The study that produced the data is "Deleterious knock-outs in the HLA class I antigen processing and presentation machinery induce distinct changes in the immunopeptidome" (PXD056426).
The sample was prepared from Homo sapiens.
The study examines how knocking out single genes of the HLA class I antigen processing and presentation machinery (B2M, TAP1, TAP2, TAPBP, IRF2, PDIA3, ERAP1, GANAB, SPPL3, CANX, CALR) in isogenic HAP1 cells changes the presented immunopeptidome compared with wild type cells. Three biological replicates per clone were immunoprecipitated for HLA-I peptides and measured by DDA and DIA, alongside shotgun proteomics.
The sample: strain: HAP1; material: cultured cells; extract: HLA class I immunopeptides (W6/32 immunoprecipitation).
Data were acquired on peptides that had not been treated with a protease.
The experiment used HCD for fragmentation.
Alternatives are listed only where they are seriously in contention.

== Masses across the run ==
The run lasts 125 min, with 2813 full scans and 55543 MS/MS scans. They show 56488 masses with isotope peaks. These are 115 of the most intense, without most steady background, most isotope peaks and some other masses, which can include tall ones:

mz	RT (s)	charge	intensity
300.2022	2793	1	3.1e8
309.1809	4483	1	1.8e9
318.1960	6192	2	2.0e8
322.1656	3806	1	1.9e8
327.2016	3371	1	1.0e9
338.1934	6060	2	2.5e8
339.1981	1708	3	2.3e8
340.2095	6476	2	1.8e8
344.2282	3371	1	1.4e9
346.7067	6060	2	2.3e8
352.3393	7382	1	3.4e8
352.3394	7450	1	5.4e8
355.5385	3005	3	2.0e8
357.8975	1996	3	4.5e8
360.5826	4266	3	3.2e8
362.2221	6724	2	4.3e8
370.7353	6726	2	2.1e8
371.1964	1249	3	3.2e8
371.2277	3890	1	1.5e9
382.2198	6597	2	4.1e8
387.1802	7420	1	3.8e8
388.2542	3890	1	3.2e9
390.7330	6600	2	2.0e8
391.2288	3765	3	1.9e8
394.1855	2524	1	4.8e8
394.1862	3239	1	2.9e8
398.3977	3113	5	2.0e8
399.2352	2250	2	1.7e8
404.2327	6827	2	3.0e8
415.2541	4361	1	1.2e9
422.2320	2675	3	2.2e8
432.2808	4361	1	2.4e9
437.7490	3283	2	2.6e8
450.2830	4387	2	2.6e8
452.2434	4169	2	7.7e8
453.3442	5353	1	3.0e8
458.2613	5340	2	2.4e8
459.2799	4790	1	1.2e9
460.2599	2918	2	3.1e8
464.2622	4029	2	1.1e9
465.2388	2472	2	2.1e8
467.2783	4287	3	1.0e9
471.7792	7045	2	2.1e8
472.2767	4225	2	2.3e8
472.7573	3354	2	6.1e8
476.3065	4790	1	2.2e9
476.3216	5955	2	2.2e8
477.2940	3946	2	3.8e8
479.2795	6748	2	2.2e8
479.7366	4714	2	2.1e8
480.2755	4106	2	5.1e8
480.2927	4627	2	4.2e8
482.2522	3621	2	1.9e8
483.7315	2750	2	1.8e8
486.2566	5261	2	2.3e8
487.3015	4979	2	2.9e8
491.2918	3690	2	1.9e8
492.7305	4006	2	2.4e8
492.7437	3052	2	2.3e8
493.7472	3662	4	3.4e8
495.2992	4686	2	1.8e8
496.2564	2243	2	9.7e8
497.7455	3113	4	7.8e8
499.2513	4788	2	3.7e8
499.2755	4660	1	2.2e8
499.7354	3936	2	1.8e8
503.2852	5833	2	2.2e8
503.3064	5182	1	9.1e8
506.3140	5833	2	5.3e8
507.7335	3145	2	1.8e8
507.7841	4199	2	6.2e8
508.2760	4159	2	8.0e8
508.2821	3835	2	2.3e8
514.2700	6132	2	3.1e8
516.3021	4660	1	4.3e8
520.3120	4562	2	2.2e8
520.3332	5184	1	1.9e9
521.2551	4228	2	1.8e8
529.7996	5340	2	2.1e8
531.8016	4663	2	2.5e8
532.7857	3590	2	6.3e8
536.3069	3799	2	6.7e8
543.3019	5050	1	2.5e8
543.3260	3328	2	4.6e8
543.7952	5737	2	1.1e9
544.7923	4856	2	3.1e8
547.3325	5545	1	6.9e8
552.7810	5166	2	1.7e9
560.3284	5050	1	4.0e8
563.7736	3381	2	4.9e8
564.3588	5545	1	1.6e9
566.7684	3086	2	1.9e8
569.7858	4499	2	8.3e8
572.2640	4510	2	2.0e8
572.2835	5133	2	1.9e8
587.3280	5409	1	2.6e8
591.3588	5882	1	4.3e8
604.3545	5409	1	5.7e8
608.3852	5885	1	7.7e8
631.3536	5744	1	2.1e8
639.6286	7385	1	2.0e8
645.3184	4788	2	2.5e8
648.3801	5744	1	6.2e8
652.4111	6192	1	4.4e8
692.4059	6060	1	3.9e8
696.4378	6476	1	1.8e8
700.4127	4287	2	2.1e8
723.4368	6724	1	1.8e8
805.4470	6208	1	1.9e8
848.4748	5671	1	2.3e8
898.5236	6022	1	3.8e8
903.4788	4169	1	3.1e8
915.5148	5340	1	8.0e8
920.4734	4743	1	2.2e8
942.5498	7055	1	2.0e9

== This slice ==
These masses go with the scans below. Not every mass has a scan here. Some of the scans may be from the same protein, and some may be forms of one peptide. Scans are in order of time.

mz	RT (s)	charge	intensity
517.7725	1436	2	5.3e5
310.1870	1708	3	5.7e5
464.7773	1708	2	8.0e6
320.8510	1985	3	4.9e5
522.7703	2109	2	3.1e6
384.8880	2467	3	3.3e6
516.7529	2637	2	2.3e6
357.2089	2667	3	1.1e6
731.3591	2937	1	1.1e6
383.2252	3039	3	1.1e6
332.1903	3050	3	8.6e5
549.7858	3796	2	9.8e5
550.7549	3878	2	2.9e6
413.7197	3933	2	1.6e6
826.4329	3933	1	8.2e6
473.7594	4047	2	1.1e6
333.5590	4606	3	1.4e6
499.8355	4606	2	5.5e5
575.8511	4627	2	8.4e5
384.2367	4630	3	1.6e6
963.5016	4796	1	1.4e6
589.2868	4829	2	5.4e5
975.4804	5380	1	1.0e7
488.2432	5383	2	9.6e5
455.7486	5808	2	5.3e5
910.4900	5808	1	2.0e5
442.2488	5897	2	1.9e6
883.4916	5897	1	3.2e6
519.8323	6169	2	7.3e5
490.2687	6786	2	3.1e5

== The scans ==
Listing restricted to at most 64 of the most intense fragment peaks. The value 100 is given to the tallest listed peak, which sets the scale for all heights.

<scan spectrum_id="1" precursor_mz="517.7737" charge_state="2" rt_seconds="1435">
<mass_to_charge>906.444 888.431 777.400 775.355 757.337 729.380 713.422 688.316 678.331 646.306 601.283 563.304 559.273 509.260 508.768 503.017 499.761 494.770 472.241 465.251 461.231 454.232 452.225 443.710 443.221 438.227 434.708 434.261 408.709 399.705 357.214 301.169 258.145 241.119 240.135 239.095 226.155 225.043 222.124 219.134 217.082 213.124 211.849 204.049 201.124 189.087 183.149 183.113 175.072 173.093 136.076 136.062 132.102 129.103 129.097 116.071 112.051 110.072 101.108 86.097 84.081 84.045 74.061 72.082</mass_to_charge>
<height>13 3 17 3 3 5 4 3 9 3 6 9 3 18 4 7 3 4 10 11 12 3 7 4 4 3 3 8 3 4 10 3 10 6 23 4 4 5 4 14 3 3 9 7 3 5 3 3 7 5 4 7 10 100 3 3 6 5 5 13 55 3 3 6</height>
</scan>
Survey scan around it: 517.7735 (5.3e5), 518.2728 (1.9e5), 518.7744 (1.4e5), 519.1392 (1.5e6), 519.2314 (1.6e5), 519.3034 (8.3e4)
Peak annotations:
mz,ion
132.102,y1
219.134,y2
434.261,y4
563.304,y5
678.331,y6
777.400,y7
906.444,y8
258.145,b2
357.214,b3
472.241,b4
601.283,b5
729.380,b6
408.709,b7(2+)
452.225,b8(2+)
201.124,y2-18
888.431,y8-18
240.135,b2-18
241.119,b2-17
454.232,b4-18
399.705,b7-18(2+)
443.221,b8-18(2+)
443.710,b8-17(2+)
101.108,a1
508.768,precursor-18(2+)
509.260,precursor-17(2+)
175.072,internal SS
72.082,V immonium
84.045,E-18 immonium
84.081,K-17 immonium
86.097,L/I immonium
Putative IDs:
* KEVDEKSSL | very strong, 99%

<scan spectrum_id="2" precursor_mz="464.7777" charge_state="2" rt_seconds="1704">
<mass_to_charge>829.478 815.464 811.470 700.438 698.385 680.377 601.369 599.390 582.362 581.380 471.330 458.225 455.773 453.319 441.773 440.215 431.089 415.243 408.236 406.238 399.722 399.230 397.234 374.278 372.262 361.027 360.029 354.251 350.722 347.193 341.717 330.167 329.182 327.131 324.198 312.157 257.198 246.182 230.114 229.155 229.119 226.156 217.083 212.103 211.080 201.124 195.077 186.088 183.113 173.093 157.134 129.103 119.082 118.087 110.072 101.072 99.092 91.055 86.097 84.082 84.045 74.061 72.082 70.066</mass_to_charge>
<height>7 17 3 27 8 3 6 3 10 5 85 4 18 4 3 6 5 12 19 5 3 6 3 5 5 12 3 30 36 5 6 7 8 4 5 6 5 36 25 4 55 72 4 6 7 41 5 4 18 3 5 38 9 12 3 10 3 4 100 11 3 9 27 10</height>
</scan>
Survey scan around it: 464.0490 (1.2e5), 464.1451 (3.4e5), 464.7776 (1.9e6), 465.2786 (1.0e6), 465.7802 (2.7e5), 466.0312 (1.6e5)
Peak annotations:
mz,ion
118.087,y1
246.182,y2
374.278,y3
471.330,y4
599.390,y5
700.438,y6
350.722,y6(2+)
815.464,y7
408.236,y7(2+)
229.119,b2
330.167,b3
458.225,b4
811.470,b7
406.238,b7(2+)
229.155,y2-17
453.319,y4-18
582.362,y5-17
341.717,y6-18(2+)
399.230,y7-18(2+)
399.722,y7-17(2+)
312.157,b3-18
440.215,b4-18
397.234,b7-18(2+)
201.124,a2
455.773,precursor-18(2+)
212.103,internal TQ-18
217.083,internal DT
226.156,internal PK
230.114,internal TQ
257.198,internal KK
354.251,internal PKK
70.066,P immonium
72.082,V immonium
74.061,T immonium
84.045,Q-17 immonium
84.082,K-17 immonium
86.097,L/I immonium
101.072,Q immonium
Putative IDs:
* LDTQPKKV | very strong, 99%

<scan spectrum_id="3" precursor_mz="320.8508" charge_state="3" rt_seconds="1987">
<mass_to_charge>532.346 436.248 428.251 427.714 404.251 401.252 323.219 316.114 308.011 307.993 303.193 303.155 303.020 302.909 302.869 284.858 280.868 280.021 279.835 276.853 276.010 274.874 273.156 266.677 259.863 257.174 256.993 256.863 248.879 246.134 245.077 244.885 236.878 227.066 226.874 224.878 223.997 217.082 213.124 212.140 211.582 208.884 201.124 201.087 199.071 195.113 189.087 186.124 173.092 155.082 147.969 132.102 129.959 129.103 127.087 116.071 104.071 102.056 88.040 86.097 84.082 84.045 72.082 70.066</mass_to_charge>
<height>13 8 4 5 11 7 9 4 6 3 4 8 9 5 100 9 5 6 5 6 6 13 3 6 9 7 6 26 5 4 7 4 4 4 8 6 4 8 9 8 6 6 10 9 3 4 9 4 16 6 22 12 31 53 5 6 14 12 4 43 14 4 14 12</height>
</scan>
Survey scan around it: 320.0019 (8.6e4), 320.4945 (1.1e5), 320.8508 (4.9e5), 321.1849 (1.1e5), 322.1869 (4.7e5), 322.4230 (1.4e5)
Peak annotations:
mz,ion
132.102,y1
404.251,y4
532.346,y5
266.677,y5(2+)
323.219,y6(2+)
201.087,b2
316.114,b3
436.248,y8-18(2+)
173.092,a2
84.045,E-18 immonium
84.082,K-17 immonium
86.097,L/I immonium
88.040,D immonium
102.056,E immonium
Putative IDs:
* AEDIKSGKL | very strong, 99%

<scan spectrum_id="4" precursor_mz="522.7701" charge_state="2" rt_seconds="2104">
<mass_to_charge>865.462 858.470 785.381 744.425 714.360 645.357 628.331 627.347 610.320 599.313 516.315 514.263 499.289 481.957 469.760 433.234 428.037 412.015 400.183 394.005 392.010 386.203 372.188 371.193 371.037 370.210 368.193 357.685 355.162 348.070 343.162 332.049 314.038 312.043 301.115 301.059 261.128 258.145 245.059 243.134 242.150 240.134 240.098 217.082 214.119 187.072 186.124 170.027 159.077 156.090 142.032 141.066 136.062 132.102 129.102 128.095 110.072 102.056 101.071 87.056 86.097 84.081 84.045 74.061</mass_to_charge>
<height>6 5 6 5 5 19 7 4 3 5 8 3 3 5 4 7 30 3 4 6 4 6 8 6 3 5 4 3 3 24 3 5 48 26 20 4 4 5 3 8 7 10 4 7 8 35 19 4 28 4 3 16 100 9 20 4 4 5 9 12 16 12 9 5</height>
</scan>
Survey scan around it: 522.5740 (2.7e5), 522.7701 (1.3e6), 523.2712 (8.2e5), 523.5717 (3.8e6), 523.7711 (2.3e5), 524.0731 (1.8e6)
Peak annotations:
mz,ion
132.102,y1
516.315,y4
645.357,y5
744.425,y6
858.470,y7
187.072,b2
301.115,b3
400.183,b4
785.381,b7
242.150,y2-18
243.134,y2-17
370.210,y3-18
371.193,y3-17
499.289,y4-17
627.347,y5-18
628.331,y5-17
159.077,a2
372.188,a4
343.162,internal ENV
368.193,internal EKQ-18
386.203,internal EKQ
514.263,internal EKQQ
84.045,E-18 immonium
84.081,K-17 immonium
86.097,L/I immonium
87.056,N immonium
101.071,Q immonium
102.056,E immonium
Putative IDs:
* GENVEKQQL | very strong, 99%

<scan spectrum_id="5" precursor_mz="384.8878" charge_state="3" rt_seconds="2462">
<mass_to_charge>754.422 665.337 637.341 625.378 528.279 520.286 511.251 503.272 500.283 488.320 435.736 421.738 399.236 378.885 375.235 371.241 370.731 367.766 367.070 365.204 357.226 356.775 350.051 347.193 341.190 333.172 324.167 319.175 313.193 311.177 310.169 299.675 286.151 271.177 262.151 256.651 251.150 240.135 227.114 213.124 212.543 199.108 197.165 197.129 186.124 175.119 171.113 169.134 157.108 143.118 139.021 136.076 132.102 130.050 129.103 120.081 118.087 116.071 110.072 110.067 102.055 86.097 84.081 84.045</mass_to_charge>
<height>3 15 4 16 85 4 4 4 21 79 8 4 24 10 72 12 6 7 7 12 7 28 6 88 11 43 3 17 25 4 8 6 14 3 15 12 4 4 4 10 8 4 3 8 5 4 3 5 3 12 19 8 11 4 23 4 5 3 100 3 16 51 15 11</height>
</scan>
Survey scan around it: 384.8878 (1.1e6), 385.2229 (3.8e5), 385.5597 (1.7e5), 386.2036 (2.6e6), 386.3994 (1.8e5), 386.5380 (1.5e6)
Peak annotations:
mz,ion
132.102,y1
375.235,y3
488.320,y4
625.378,y5
313.193,y5(2+)
754.422,y6
286.151,b2
399.236,b3
528.279,b4
665.337,b5
333.172,b5(2+)
271.177,y2-17
357.226,y3-18
511.251,b4-17
324.167,b5-18(2+)
371.241,a3
500.283,a4
637.341,a5
378.885,precursor-18(3+)
251.150,internal HL
84.045,E-18 immonium
86.097,L/I immonium
102.055,E immonium
110.072,H immonium
Putative IDs:
* REIEHLSRL | very strong, 99%

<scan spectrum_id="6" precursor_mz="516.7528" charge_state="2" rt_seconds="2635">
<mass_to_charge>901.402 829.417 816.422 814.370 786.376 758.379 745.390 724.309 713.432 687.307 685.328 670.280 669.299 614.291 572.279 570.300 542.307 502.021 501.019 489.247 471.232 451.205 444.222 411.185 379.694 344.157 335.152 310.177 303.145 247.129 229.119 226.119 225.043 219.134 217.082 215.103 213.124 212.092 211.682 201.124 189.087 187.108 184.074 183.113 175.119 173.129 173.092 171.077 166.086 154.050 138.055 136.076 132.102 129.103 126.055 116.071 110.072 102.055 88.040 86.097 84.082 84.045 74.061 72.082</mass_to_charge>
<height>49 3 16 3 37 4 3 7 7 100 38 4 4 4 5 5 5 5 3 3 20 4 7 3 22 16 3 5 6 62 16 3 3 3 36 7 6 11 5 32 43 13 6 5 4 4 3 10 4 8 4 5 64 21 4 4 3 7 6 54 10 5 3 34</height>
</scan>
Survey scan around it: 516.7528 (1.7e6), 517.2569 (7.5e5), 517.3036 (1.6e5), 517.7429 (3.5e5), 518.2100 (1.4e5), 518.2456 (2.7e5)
Peak annotations:
mz,ion
132.102,y1
247.129,y2
745.390,y6
816.422,y7
217.082,b2
444.222,b4
572.279,b5
687.307,b6
344.157,b6(2+)
786.376,b7
901.402,b8
451.205,b8(2+)
229.119,y2-18
669.299,b6-18
670.280,b6-17
335.152,b6-18(2+)
189.087,a2
758.379,a7
187.108,internal DV-28
215.103,internal DV
471.232,internal ARQD
72.082,V immonium
84.045,E-18 immonium
86.097,L/I immonium
88.040,D immonium
102.055,E immonium
Putative IDs:
* SEARQDVDL | very strong, 99%

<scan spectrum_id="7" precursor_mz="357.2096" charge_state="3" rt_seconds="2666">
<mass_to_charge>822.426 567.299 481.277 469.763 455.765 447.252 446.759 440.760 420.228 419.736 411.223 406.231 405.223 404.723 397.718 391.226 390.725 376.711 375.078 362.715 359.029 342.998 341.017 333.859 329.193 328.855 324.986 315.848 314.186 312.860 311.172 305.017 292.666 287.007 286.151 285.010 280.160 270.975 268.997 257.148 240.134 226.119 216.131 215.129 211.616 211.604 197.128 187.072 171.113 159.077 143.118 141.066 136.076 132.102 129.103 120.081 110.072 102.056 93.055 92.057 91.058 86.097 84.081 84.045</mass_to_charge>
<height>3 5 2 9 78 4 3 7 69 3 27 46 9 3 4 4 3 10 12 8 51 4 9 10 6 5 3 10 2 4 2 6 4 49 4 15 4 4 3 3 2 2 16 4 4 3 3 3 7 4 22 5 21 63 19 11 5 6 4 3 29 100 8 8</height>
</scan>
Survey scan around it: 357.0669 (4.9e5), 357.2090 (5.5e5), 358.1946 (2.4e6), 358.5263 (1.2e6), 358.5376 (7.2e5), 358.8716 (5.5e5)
Peak annotations:
mz,ion
132.102,y1
286.151,b2
257.148,b4(2+)
292.666,b5(2+)
376.711,b7(2+)
420.228,b8(2+)
469.763,b9(2+)
567.299,b5-17
822.426,b8-17
411.223,b8-18(2+)
329.193,a3
240.134,internal APA
84.045,E-18 immonium
86.097,L/I immonium
102.056,E immonium
Putative IDs:
* REARAPASVL | very strong, 99%

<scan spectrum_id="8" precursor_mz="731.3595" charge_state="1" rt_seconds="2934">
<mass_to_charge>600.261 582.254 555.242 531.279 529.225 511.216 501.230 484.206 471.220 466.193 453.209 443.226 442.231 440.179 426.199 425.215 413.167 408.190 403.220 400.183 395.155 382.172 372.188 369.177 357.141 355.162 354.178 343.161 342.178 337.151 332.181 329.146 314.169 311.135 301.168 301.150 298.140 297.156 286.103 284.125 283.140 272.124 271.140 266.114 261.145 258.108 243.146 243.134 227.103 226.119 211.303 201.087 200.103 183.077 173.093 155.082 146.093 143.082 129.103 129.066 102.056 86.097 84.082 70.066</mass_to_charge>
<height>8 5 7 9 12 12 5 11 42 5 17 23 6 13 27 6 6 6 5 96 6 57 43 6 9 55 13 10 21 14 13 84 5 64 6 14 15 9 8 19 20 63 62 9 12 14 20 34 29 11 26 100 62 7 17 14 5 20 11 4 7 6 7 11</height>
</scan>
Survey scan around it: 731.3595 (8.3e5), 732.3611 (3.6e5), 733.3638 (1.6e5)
Peak annotations:
mz,ion
261.145,y2
332.181,y3
403.220,y4
531.279,y6
201.087,b2
272.124,b3
329.146,b4
400.183,b5
471.220,b6
600.261,b7
243.134,y2-18
314.169,y3-18
442.231,y5-18
311.135,b4-18
382.172,b5-18
453.209,b6-18
582.254,b7-18
173.093,a2
301.150,a4
372.188,a5
443.226,a6
129.066,internal AG
143.082,internal AA
200.103,internal AGA
258.108,internal EAG
271.140,internal AGAA
86.097,L/I immonium
102.056,E immonium
Putative IDs:
* AEAGAAEL | strong, 95%

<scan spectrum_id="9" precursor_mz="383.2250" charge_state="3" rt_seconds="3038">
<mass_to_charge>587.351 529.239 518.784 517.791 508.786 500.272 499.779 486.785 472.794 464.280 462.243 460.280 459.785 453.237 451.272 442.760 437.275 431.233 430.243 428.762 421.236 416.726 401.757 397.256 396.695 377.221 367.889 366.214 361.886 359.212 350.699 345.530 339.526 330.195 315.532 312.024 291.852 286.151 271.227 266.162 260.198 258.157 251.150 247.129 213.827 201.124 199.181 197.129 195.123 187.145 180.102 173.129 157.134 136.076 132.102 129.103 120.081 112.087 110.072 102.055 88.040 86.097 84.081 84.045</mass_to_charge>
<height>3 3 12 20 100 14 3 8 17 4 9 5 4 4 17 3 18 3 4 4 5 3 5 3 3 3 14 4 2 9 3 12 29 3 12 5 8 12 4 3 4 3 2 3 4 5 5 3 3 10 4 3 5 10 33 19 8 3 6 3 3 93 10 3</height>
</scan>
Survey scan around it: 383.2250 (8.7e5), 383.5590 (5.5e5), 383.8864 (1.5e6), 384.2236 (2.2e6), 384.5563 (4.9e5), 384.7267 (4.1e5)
Peak annotations:
mz,ion
132.102,y1
247.129,y2
587.351,y5
286.151,b2
359.212,b5(2+)
451.272,b7(2+)
508.786,b8(2+)
350.699,b5-17(2+)
442.760,b7-17(2+)
499.779,b8-18(2+)
500.272,b8-17(2+)
258.157,a2
377.221,precursor-18(3+)
84.045,E-18 immonium
84.081,K-17 immonium
86.097,L/I immonium
88.040,D immonium
102.055,E immonium
112.087,R-17 immonium
120.081,F immonium
Putative IDs:
* REFKRLADL | very strong, 99%

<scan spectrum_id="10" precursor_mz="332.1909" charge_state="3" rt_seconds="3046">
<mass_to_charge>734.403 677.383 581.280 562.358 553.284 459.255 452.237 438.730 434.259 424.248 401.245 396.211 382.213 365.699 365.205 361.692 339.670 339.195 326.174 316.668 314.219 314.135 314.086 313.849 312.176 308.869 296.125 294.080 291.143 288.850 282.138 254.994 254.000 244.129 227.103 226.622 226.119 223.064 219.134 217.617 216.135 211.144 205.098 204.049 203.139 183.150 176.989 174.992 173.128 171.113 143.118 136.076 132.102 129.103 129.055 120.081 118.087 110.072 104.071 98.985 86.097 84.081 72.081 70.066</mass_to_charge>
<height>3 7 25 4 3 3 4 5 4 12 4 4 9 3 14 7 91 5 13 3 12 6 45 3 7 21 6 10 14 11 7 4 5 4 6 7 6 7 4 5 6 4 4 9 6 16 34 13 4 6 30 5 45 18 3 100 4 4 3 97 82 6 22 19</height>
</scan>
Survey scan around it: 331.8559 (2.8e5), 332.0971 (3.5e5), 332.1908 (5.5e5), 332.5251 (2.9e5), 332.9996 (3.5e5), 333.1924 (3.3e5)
Peak annotations:
mz,ion
132.102,y1
219.134,y2
434.259,y4
562.358,y5
677.383,y6
339.195,y6(2+)
424.248,y8(2+)
205.098,b2
459.255,internal DKSK
84.081,K-17 immonium
86.097,L/I immonium
120.081,F immonium
Putative IDs:
* FGIDKSKSI | very strong, 99%

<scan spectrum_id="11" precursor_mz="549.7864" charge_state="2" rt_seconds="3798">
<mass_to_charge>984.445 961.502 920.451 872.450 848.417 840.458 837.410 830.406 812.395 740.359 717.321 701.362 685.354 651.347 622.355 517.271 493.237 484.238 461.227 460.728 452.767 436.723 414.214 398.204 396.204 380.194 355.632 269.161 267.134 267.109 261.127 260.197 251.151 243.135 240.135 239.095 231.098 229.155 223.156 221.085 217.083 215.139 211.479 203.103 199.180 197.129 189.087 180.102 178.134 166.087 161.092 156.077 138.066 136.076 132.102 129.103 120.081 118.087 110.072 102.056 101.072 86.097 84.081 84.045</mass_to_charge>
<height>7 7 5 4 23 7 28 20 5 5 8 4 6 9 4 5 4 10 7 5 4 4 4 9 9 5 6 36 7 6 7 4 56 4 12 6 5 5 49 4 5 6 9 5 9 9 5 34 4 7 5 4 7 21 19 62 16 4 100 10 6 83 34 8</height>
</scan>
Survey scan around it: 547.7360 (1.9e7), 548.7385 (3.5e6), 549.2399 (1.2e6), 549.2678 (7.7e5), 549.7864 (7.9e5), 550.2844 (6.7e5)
Peak annotations:
mz,ion
132.102,y1
269.161,y2
398.204,y3
685.354,y6
848.417,y7
961.502,y8
251.151,b2
414.214,b3
701.362,b6
830.406,b7
484.238,b8(2+)
380.194,y3-18
396.204,b3-18
812.395,b7-18
223.156,a2
215.139,internal IE-28
243.135,internal IE
267.109,internal EH
84.045,E-18 immonium
86.097,L/I immonium
102.056,E immonium
110.072,H immonium
136.076,Y immonium
Putative IDs:
* HLYSSIEHL | very strong, 99%

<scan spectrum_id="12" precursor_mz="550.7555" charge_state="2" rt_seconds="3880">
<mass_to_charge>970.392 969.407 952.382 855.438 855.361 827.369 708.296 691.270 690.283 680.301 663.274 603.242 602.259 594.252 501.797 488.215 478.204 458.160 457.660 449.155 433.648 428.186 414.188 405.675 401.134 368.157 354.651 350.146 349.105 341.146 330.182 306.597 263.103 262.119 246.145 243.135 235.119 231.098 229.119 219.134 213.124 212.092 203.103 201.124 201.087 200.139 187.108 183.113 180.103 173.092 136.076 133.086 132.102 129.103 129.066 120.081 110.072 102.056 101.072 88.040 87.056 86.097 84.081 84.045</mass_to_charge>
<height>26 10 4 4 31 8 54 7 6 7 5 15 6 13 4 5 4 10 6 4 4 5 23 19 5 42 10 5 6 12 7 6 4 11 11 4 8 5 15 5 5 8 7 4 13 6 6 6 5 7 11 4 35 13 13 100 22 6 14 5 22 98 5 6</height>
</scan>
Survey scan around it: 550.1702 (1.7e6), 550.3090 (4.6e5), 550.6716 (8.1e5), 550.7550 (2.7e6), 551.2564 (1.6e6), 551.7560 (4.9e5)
Peak annotations:
mz,ion
132.102,y1
246.145,y2
231.098,b2
368.157,b3
594.252,b5
708.296,b6
354.651,b6(2+)
855.361,b7
428.186,b7(2+)
969.407,b8
229.119,y2-17
350.146,b3-18
690.283,b6-18
691.270,b6-17
952.382,b8-17
203.103,a2
680.301,a6
827.369,a7
235.119,internal HP
262.119,internal NF
341.146,internal PEN
478.204,internal HPEN
488.215,internal PENF
602.259,internal PENFN
84.045,E-18 immonium
86.097,L/I immonium
87.056,N immonium
102.056,E immonium
110.072,H immonium
120.081,F immonium
Putative IDs:
* TEHPENFNL | very strong, 99%

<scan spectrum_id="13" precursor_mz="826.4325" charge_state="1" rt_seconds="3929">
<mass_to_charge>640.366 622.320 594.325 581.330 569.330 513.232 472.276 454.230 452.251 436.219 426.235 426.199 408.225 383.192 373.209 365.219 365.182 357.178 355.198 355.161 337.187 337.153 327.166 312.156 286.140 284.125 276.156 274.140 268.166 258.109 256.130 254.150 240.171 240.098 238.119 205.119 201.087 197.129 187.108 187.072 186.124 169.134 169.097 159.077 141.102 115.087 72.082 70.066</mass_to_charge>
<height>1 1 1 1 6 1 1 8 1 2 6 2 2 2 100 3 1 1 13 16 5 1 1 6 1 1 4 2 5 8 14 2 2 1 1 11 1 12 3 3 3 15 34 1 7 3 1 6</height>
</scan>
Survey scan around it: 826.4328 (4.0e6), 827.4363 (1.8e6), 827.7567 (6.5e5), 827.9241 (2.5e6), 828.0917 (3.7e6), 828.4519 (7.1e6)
Peak annotations:
mz,ion
205.119,y2
276.156,y3
373.209,y4
472.276,y5
569.330,y6
640.366,y7
187.072,b2
258.109,b3
355.161,b4
454.230,b5
622.320,b7
187.108,y2-18
355.198,y4-18
337.153,b4-18
436.219,b5-18
159.077,a2
327.166,a4
426.235,a5
594.325,a7
141.102,internal AP-28
169.097,internal AP
169.134,internal PV-28
197.129,internal PV
201.087,internal EA
238.119,internal PAS-18
256.130,internal PAS
268.166,internal APV
365.219,internal APVP
452.251,internal PVPAS
70.066,P immonium
72.082,V immonium
Putative IDs:
* GEAPVPASV | very strong, 99%

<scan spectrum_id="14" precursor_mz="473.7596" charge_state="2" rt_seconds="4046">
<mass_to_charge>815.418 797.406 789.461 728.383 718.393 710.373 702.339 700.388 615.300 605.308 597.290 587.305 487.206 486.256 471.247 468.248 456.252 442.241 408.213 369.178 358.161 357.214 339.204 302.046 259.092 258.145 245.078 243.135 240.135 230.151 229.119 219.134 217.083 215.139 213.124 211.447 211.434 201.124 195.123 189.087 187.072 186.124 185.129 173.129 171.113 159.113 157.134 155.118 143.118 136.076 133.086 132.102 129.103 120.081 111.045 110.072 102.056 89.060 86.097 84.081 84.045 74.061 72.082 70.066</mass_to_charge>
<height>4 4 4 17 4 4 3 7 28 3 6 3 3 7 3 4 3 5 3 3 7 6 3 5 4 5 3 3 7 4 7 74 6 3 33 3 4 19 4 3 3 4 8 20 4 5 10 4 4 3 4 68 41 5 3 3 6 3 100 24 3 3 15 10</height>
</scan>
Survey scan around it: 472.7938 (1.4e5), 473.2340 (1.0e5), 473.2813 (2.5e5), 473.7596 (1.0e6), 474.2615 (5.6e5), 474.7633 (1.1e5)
Peak annotations:
mz,ion
132.102,y1
219.134,y2
259.092,b2
358.161,b3
471.247,b4
615.300,b6
728.383,b7
815.418,b8
201.124,y2-18
597.290,b6-18
710.373,b7-18
797.406,b8-18
102.056,a1
587.305,a6
700.388,a7
143.118,internal GI-28
171.113,internal GI
229.119,internal EV
240.135,internal LSG-18
258.145,internal LSG
357.214,internal VLSG
72.082,V immonium
84.045,E-18 immonium
86.097,L/I immonium
Putative IDs:
* EEVLSGISL | very strong, 98%

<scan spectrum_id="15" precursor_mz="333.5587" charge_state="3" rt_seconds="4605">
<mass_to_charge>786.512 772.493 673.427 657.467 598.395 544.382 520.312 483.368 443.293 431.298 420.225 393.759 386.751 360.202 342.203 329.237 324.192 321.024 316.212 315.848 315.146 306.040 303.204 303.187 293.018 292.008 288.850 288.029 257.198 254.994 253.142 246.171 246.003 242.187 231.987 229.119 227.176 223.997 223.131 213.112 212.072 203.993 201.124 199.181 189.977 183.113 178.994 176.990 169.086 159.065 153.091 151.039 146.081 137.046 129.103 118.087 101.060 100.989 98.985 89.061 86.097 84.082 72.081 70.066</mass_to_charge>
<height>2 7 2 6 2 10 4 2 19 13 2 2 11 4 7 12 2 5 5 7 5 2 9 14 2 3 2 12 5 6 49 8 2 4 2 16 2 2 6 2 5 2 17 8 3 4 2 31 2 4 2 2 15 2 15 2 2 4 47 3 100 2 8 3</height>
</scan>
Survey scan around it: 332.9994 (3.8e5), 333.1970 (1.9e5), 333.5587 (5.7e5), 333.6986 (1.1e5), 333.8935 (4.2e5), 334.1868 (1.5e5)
Peak annotations:
mz,ion
118.087,y1
303.204,y3
431.298,y4
544.382,y5
657.467,y6
329.237,y6(2+)
772.493,y7
386.751,y7(2+)
443.293,y8(2+)
227.176,b2
342.203,b3
324.192,b3-18
199.181,a2
483.368,internal LIKK
72.081,V immonium
84.082,K-17 immonium
86.097,L/I immonium
Putative IDs:
* ILDLIKKGV | very strong, 99%

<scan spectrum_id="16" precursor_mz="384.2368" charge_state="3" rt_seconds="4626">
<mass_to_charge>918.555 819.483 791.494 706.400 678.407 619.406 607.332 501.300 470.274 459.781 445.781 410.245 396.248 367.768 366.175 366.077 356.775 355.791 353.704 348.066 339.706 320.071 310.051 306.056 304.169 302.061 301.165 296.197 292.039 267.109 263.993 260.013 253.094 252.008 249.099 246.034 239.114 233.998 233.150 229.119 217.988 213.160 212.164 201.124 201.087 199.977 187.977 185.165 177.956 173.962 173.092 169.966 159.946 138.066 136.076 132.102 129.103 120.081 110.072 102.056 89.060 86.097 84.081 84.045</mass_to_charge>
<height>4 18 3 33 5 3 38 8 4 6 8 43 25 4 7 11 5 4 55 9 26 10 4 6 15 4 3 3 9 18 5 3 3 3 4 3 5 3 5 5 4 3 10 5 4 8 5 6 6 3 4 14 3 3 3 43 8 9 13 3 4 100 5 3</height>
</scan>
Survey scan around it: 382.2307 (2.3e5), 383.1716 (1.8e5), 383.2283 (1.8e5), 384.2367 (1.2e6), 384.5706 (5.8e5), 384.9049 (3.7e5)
Peak annotations:
mz,ion
132.102,y1
233.150,y2
201.087,b2
470.274,b4
607.332,b5
304.169,b5(2+)
706.400,b6
353.704,b6(2+)
819.483,b7
410.245,b7(2+)
918.555,b8
459.781,b8(2+)
501.300,b9-18(2+)
173.092,a2
678.407,a6
791.494,a7
185.165,internal VL-28
201.124,internal VT
213.160,internal VL
84.045,E-18 immonium
86.097,L/I immonium
102.056,E immonium
110.072,H immonium
Putative IDs:
* AEIRHVLVTL | very strong, 99%

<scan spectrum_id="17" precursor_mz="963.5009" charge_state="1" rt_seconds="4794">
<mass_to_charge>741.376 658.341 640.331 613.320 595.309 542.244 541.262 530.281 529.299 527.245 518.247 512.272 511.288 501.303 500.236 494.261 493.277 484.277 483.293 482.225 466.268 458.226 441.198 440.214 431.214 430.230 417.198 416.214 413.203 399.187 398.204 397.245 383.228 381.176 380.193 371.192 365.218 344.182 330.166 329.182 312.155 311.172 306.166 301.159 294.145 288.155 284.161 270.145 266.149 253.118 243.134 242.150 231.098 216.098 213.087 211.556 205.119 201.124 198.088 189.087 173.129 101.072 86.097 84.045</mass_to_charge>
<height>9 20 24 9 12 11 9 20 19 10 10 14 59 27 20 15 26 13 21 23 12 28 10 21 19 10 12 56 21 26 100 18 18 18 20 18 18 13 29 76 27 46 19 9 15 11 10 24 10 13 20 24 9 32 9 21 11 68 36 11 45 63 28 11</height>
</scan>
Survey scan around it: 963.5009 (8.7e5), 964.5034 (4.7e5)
Peak annotations:
mz,ion
205.119,y2
306.166,y3
201.124,b2
329.182,b3
416.214,b4
529.299,b5
658.341,b6
288.155,y3-18
417.198,y4-18
530.281,y5-18
398.204,b4-18
399.187,b4-17
511.288,b5-18
512.272,b5-17
640.331,b6-18
741.376,b7-18
173.129,a2
501.303,a5
189.087,internal TS
198.088,internal QS-18
213.087,internal ET-18
216.098,internal QS
231.098,internal ET
242.150,internal LQ
243.134,internal LE
312.155,internal SLE-18
330.166,internal SLE
344.182,internal LET
431.214,internal SLET
458.226,internal QSLE
84.045,E-18 immonium
86.097,L/I immonium
101.072,Q immonium
Putative IDs:
* SLQSLETSV | strong, 85%
* SQLSLESTV | very weak, 10%

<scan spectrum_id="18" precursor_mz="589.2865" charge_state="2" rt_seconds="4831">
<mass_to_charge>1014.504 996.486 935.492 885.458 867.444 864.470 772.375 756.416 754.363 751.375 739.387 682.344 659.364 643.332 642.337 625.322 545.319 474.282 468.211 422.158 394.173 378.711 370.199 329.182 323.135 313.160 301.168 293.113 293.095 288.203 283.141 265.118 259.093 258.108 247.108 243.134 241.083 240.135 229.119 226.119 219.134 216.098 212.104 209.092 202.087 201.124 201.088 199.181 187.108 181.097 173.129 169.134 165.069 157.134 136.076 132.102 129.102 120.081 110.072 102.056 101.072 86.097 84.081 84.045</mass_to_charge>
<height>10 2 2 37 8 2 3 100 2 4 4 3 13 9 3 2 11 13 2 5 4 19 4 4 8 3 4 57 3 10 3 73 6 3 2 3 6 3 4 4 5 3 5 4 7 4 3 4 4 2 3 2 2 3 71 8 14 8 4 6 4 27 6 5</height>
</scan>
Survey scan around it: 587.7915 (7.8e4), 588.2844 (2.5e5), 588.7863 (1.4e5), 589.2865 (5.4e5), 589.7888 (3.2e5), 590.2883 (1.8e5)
Peak annotations:
mz,ion
132.102,y1
288.203,y2
474.282,y3
545.319,y4
659.364,y5
756.416,y6
378.711,y6(2+)
885.458,y7
1014.504,y8
293.113,b2
422.158,b3
642.337,y5-17
739.387,y6-17
370.199,y6-17(2+)
867.444,y7-18
996.486,y8-18
265.118,a2
212.104,internal PN
241.083,internal EE-18
259.093,internal EE
283.141,internal PNA
625.322,internal PNAWR
84.045,E-18 immonium
86.097,L/I immonium
102.056,E immonium
136.076,Y immonium
Putative IDs:
* YEEPNAWRI | very strong, 99%

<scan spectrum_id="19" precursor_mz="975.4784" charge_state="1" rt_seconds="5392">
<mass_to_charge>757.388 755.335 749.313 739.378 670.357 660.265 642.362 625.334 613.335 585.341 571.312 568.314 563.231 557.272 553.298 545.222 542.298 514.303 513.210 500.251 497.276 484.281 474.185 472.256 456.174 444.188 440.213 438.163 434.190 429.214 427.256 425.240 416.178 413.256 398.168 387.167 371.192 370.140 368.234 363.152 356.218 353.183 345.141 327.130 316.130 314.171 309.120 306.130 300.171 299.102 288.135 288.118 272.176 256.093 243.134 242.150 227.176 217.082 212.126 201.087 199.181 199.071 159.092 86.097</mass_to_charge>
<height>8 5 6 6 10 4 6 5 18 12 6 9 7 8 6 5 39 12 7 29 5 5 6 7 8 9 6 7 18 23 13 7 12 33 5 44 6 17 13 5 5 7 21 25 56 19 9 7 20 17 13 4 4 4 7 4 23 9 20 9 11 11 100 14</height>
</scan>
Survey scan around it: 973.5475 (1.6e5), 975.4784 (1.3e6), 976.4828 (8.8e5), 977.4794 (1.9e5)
Peak annotations:
mz,ion
306.130,y3
363.152,y4
434.190,y5
563.231,y6
749.313,y7
227.176,b2
413.256,b3
542.298,b4
613.335,b5
670.357,b6
757.388,b7
201.087,y2-18
288.118,y3-18
345.141,y4-18
416.178,y5-18
545.222,y6-18
739.378,b7-18
199.181,a2
514.303,a4
585.341,a5
642.362,a6
387.167,internal WEA
429.214,internal LWE
444.188,internal WEAG
500.251,internal LWEA
86.097,L/I immonium
159.092,W immonium
Putative IDs:
* LLWEAGSEA | very strong, 99%

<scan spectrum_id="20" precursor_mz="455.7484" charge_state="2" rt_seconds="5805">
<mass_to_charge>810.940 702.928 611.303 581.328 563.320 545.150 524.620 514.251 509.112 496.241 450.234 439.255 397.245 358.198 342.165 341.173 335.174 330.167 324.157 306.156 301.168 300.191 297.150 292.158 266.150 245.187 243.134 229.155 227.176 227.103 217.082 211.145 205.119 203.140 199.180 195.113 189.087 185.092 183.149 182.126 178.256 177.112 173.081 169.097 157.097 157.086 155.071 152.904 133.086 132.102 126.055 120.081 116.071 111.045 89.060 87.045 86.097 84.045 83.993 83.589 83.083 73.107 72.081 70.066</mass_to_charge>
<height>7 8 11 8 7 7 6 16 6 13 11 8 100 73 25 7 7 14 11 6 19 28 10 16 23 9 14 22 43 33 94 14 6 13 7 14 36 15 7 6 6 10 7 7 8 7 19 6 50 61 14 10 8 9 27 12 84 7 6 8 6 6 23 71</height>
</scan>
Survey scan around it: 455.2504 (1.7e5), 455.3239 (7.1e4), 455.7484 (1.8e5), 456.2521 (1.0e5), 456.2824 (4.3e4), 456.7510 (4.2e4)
Peak annotations:
mz,ion
132.102,y1
203.140,y2
300.191,y3
397.245,y4
581.328,y6
217.082,b2
330.167,b3
514.251,b5
611.303,b6
563.320,y6-18
496.241,b5-18
189.087,a2
157.097,internal PS-28
169.097,internal PA
183.149,internal LP-28
185.092,internal PS
195.113,internal PP
211.145,internal LP
243.134,internal EL
266.150,internal PPA
450.234,internal PSPPA
70.066,P immonium
84.045,E-18 immonium
86.097,L/I immonium
Putative IDs:
* SELPSPPAL | strong, 90%
* ELSPSPPAL | very weak, 10%

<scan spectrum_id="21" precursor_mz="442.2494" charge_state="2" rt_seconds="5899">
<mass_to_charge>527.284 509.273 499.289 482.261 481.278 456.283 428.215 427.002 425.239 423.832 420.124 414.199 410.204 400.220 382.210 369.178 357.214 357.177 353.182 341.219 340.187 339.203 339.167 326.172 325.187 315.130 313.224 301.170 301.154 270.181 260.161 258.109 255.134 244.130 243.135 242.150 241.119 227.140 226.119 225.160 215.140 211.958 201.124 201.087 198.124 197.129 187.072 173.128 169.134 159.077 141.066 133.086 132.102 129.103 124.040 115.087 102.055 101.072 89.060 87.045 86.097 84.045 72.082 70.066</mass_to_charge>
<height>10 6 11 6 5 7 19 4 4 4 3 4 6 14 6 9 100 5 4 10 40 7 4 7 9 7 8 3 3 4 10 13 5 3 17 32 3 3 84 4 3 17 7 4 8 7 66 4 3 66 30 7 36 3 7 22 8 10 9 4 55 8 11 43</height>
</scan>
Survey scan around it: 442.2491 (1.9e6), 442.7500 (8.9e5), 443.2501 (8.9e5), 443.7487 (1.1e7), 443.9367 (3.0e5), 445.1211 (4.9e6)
Peak annotations:
mz,ion
132.102,y1
260.161,y2
357.214,y3
456.283,y4
187.072,b2
258.109,b3
315.130,b4
428.215,b5
527.284,b6
242.150,y2-18
243.135,y2-17
339.203,y3-18
340.187,y3-17
410.204,b5-18
509.273,b6-18
159.077,a2
400.220,a5
499.289,a6
169.134,internal VP-28
197.129,internal VP
198.124,internal PQ-28
201.087,internal EA
226.119,internal PQ
270.181,internal GLV
325.187,internal VPQ
341.219,internal AGLV
70.066,P immonium
72.082,V immonium
84.045,E-18 immonium
86.097,L/I immonium
101.072,Q immonium
102.055,E immonium
Putative IDs:
* GEAGLVPQL | very strong, 99%

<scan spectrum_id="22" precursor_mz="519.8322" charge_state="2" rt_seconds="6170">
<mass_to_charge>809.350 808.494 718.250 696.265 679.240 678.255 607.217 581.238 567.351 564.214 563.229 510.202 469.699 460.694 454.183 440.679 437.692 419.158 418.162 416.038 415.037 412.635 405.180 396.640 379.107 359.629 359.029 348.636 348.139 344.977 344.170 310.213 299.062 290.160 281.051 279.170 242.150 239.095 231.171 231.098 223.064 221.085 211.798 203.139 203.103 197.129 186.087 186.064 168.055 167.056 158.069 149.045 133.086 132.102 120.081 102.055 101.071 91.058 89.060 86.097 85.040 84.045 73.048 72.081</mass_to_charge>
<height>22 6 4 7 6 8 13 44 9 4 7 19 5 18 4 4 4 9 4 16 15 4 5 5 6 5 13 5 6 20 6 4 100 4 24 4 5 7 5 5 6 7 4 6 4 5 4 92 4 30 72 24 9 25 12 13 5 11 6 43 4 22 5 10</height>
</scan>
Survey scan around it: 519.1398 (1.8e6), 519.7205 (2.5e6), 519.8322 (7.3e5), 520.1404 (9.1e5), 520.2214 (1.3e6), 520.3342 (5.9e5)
Peak annotations:
mz,ion
132.102,y1
231.171,y2
567.351,b5
808.494,b7
72.081,V immonium
84.045,E-18 immonium
86.097,L/I immonium
101.071,Q immonium
102.055,E immonium
Putative IDs:
* KEPLVIQVL | very weak, 35%
* KLLPDQLVL | very weak, 10%

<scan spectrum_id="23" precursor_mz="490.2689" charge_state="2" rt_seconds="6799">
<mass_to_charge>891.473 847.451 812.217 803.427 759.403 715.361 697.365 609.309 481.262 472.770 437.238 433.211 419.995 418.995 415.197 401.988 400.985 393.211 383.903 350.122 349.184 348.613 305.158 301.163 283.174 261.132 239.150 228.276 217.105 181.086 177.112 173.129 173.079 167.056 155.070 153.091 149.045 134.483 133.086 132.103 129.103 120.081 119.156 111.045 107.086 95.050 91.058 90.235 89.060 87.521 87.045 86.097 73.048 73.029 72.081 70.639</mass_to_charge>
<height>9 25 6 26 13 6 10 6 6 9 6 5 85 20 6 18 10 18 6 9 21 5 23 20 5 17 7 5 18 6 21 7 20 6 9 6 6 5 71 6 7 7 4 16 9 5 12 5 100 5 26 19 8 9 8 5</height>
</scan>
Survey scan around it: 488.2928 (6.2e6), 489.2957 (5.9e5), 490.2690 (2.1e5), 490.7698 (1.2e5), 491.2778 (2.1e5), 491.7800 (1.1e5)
Peak annotations: none
Putative IDs: unassigned

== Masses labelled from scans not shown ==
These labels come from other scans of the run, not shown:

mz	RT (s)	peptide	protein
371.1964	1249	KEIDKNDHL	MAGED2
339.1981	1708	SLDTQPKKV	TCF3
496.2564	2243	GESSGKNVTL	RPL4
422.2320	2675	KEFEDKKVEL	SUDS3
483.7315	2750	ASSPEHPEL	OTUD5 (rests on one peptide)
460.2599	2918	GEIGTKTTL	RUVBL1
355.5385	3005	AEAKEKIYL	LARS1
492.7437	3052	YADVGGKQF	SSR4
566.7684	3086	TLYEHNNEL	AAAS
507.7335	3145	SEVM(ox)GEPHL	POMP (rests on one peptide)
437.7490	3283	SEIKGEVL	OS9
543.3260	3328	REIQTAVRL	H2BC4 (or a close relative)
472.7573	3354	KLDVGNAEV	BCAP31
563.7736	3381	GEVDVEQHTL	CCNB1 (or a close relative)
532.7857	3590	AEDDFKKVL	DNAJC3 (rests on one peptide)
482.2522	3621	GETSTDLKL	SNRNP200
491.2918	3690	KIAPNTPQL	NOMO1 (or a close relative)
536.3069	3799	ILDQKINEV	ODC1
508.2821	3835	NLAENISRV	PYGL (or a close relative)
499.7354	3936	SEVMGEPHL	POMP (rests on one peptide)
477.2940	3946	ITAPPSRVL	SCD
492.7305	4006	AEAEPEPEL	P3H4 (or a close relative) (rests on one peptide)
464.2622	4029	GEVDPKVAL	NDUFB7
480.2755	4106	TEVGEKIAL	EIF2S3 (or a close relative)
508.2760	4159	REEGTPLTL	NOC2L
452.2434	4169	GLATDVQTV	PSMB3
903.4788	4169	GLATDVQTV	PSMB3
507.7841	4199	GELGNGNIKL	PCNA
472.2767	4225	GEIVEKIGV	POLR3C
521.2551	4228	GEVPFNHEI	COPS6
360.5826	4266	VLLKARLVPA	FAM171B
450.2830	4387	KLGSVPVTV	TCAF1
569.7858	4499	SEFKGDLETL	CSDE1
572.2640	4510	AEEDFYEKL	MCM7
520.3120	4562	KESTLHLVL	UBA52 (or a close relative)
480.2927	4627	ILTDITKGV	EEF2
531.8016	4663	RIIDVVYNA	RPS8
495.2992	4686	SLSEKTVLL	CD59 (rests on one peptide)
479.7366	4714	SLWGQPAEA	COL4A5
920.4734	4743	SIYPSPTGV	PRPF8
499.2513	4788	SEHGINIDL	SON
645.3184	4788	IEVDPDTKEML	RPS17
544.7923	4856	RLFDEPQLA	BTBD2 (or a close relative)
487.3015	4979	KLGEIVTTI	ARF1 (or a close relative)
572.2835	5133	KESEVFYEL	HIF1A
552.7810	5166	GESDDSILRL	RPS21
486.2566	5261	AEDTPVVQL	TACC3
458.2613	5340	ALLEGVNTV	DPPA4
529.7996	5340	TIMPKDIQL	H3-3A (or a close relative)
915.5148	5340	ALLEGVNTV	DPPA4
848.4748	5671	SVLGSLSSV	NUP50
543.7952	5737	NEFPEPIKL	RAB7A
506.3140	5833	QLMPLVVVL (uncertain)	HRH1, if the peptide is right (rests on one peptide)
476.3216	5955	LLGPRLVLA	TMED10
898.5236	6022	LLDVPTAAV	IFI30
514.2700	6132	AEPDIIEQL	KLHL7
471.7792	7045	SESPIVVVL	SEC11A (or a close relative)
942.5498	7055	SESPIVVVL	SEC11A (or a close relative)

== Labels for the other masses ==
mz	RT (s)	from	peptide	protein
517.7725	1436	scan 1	KEVDEKSSL	SYNE2
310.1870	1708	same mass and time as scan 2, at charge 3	LDTQPKKV	TCF3
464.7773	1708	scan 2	LDTQPKKV	TCF3
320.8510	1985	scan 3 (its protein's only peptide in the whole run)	AEDIKSGKL	NUCB1 (rests on one peptide)
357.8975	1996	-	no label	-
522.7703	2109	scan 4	GENVEKQQL	SYNE2
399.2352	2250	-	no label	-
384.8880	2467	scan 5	REIEHLSRL	SMC2
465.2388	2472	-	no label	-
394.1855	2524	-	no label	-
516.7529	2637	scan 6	SEARQDVDL	MAP1B
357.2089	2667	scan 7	REARAPASVL	PRKAR2A
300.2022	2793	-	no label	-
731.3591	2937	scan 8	AEAGAAEL	ZNF579
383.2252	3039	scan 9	REFKRLADL	ZNF579
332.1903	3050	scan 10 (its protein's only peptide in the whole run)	FGIDKSKSI	DYNC2LI1 (rests on one peptide)
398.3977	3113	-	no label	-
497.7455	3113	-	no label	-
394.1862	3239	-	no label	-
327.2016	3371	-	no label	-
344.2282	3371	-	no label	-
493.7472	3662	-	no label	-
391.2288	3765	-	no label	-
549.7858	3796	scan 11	HLYSSIEHL	HUWE1
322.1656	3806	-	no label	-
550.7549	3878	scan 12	TEHPENFNL	TTC7A
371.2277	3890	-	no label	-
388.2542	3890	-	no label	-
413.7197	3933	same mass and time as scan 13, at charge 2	GEAPVPASV	SF1
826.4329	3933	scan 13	GEAPVPASV	SF1
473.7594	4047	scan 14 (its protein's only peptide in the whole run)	EEVLSGISL	DNAH17 (rests on one peptide)
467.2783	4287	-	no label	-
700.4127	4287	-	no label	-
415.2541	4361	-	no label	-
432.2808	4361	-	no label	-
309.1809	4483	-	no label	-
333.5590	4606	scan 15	ILDLIKKGV	DDX6
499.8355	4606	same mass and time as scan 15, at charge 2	ILDLIKKGV	DDX6
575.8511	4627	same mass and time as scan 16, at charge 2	AEIRHVLVTL	MYL6
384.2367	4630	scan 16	AEIRHVLVTL	MYL6
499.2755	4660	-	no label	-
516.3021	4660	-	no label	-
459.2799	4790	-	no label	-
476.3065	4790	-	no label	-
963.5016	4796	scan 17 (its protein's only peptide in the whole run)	SLQSLETSV	ATP2B4 (rests on one peptide)
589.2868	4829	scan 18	YEEPNAWRI	DHX8
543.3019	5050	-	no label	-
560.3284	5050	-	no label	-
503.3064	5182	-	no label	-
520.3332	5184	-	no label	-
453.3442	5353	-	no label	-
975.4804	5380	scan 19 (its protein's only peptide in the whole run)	LLWEAGSEA	PCDHB5 (rests on one peptide)
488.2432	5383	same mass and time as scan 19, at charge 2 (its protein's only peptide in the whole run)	LLWEAGSEA	PCDHB5 (rests on one peptide)
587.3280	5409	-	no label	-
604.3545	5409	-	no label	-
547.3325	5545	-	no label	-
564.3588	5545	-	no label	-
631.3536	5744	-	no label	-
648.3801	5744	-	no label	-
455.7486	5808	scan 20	SELPSPPAL	NAV1
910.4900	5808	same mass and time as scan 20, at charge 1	SELPSPPAL	NAV1
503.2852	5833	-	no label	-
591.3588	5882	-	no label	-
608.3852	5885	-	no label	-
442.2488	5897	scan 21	GEAGLVPQL	WDR6
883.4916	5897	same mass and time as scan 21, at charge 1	GEAGLVPQL	WDR6
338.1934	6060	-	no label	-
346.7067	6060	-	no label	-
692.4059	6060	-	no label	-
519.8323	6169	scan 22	KEPLVIQVL (only a guess)	PDZD4, if the peptide is right
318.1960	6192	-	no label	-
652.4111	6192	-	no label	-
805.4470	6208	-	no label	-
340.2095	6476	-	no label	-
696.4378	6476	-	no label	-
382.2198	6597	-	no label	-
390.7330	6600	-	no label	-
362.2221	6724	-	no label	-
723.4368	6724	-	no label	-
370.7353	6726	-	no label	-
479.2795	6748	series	likely an ethoxylated polymer, in a series 44.026 Da apart in neutral mass	-
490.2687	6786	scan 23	no label	-
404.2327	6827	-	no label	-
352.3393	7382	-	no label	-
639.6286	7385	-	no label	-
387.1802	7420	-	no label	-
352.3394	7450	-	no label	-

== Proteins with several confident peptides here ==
- Scans 1 and 4: 2 peptides of Nesprin-2 (SYNE2, Q8WXH0). These scans cover residues 3518-3526 and 4996-5004 of its 6885 residues.
- Scans 8 and 9: 2 peptides of Zinc finger protein 579 (ZNF579, Q8NAF0). These scans cover residues 199-206 and 419-427 of its 562 residues.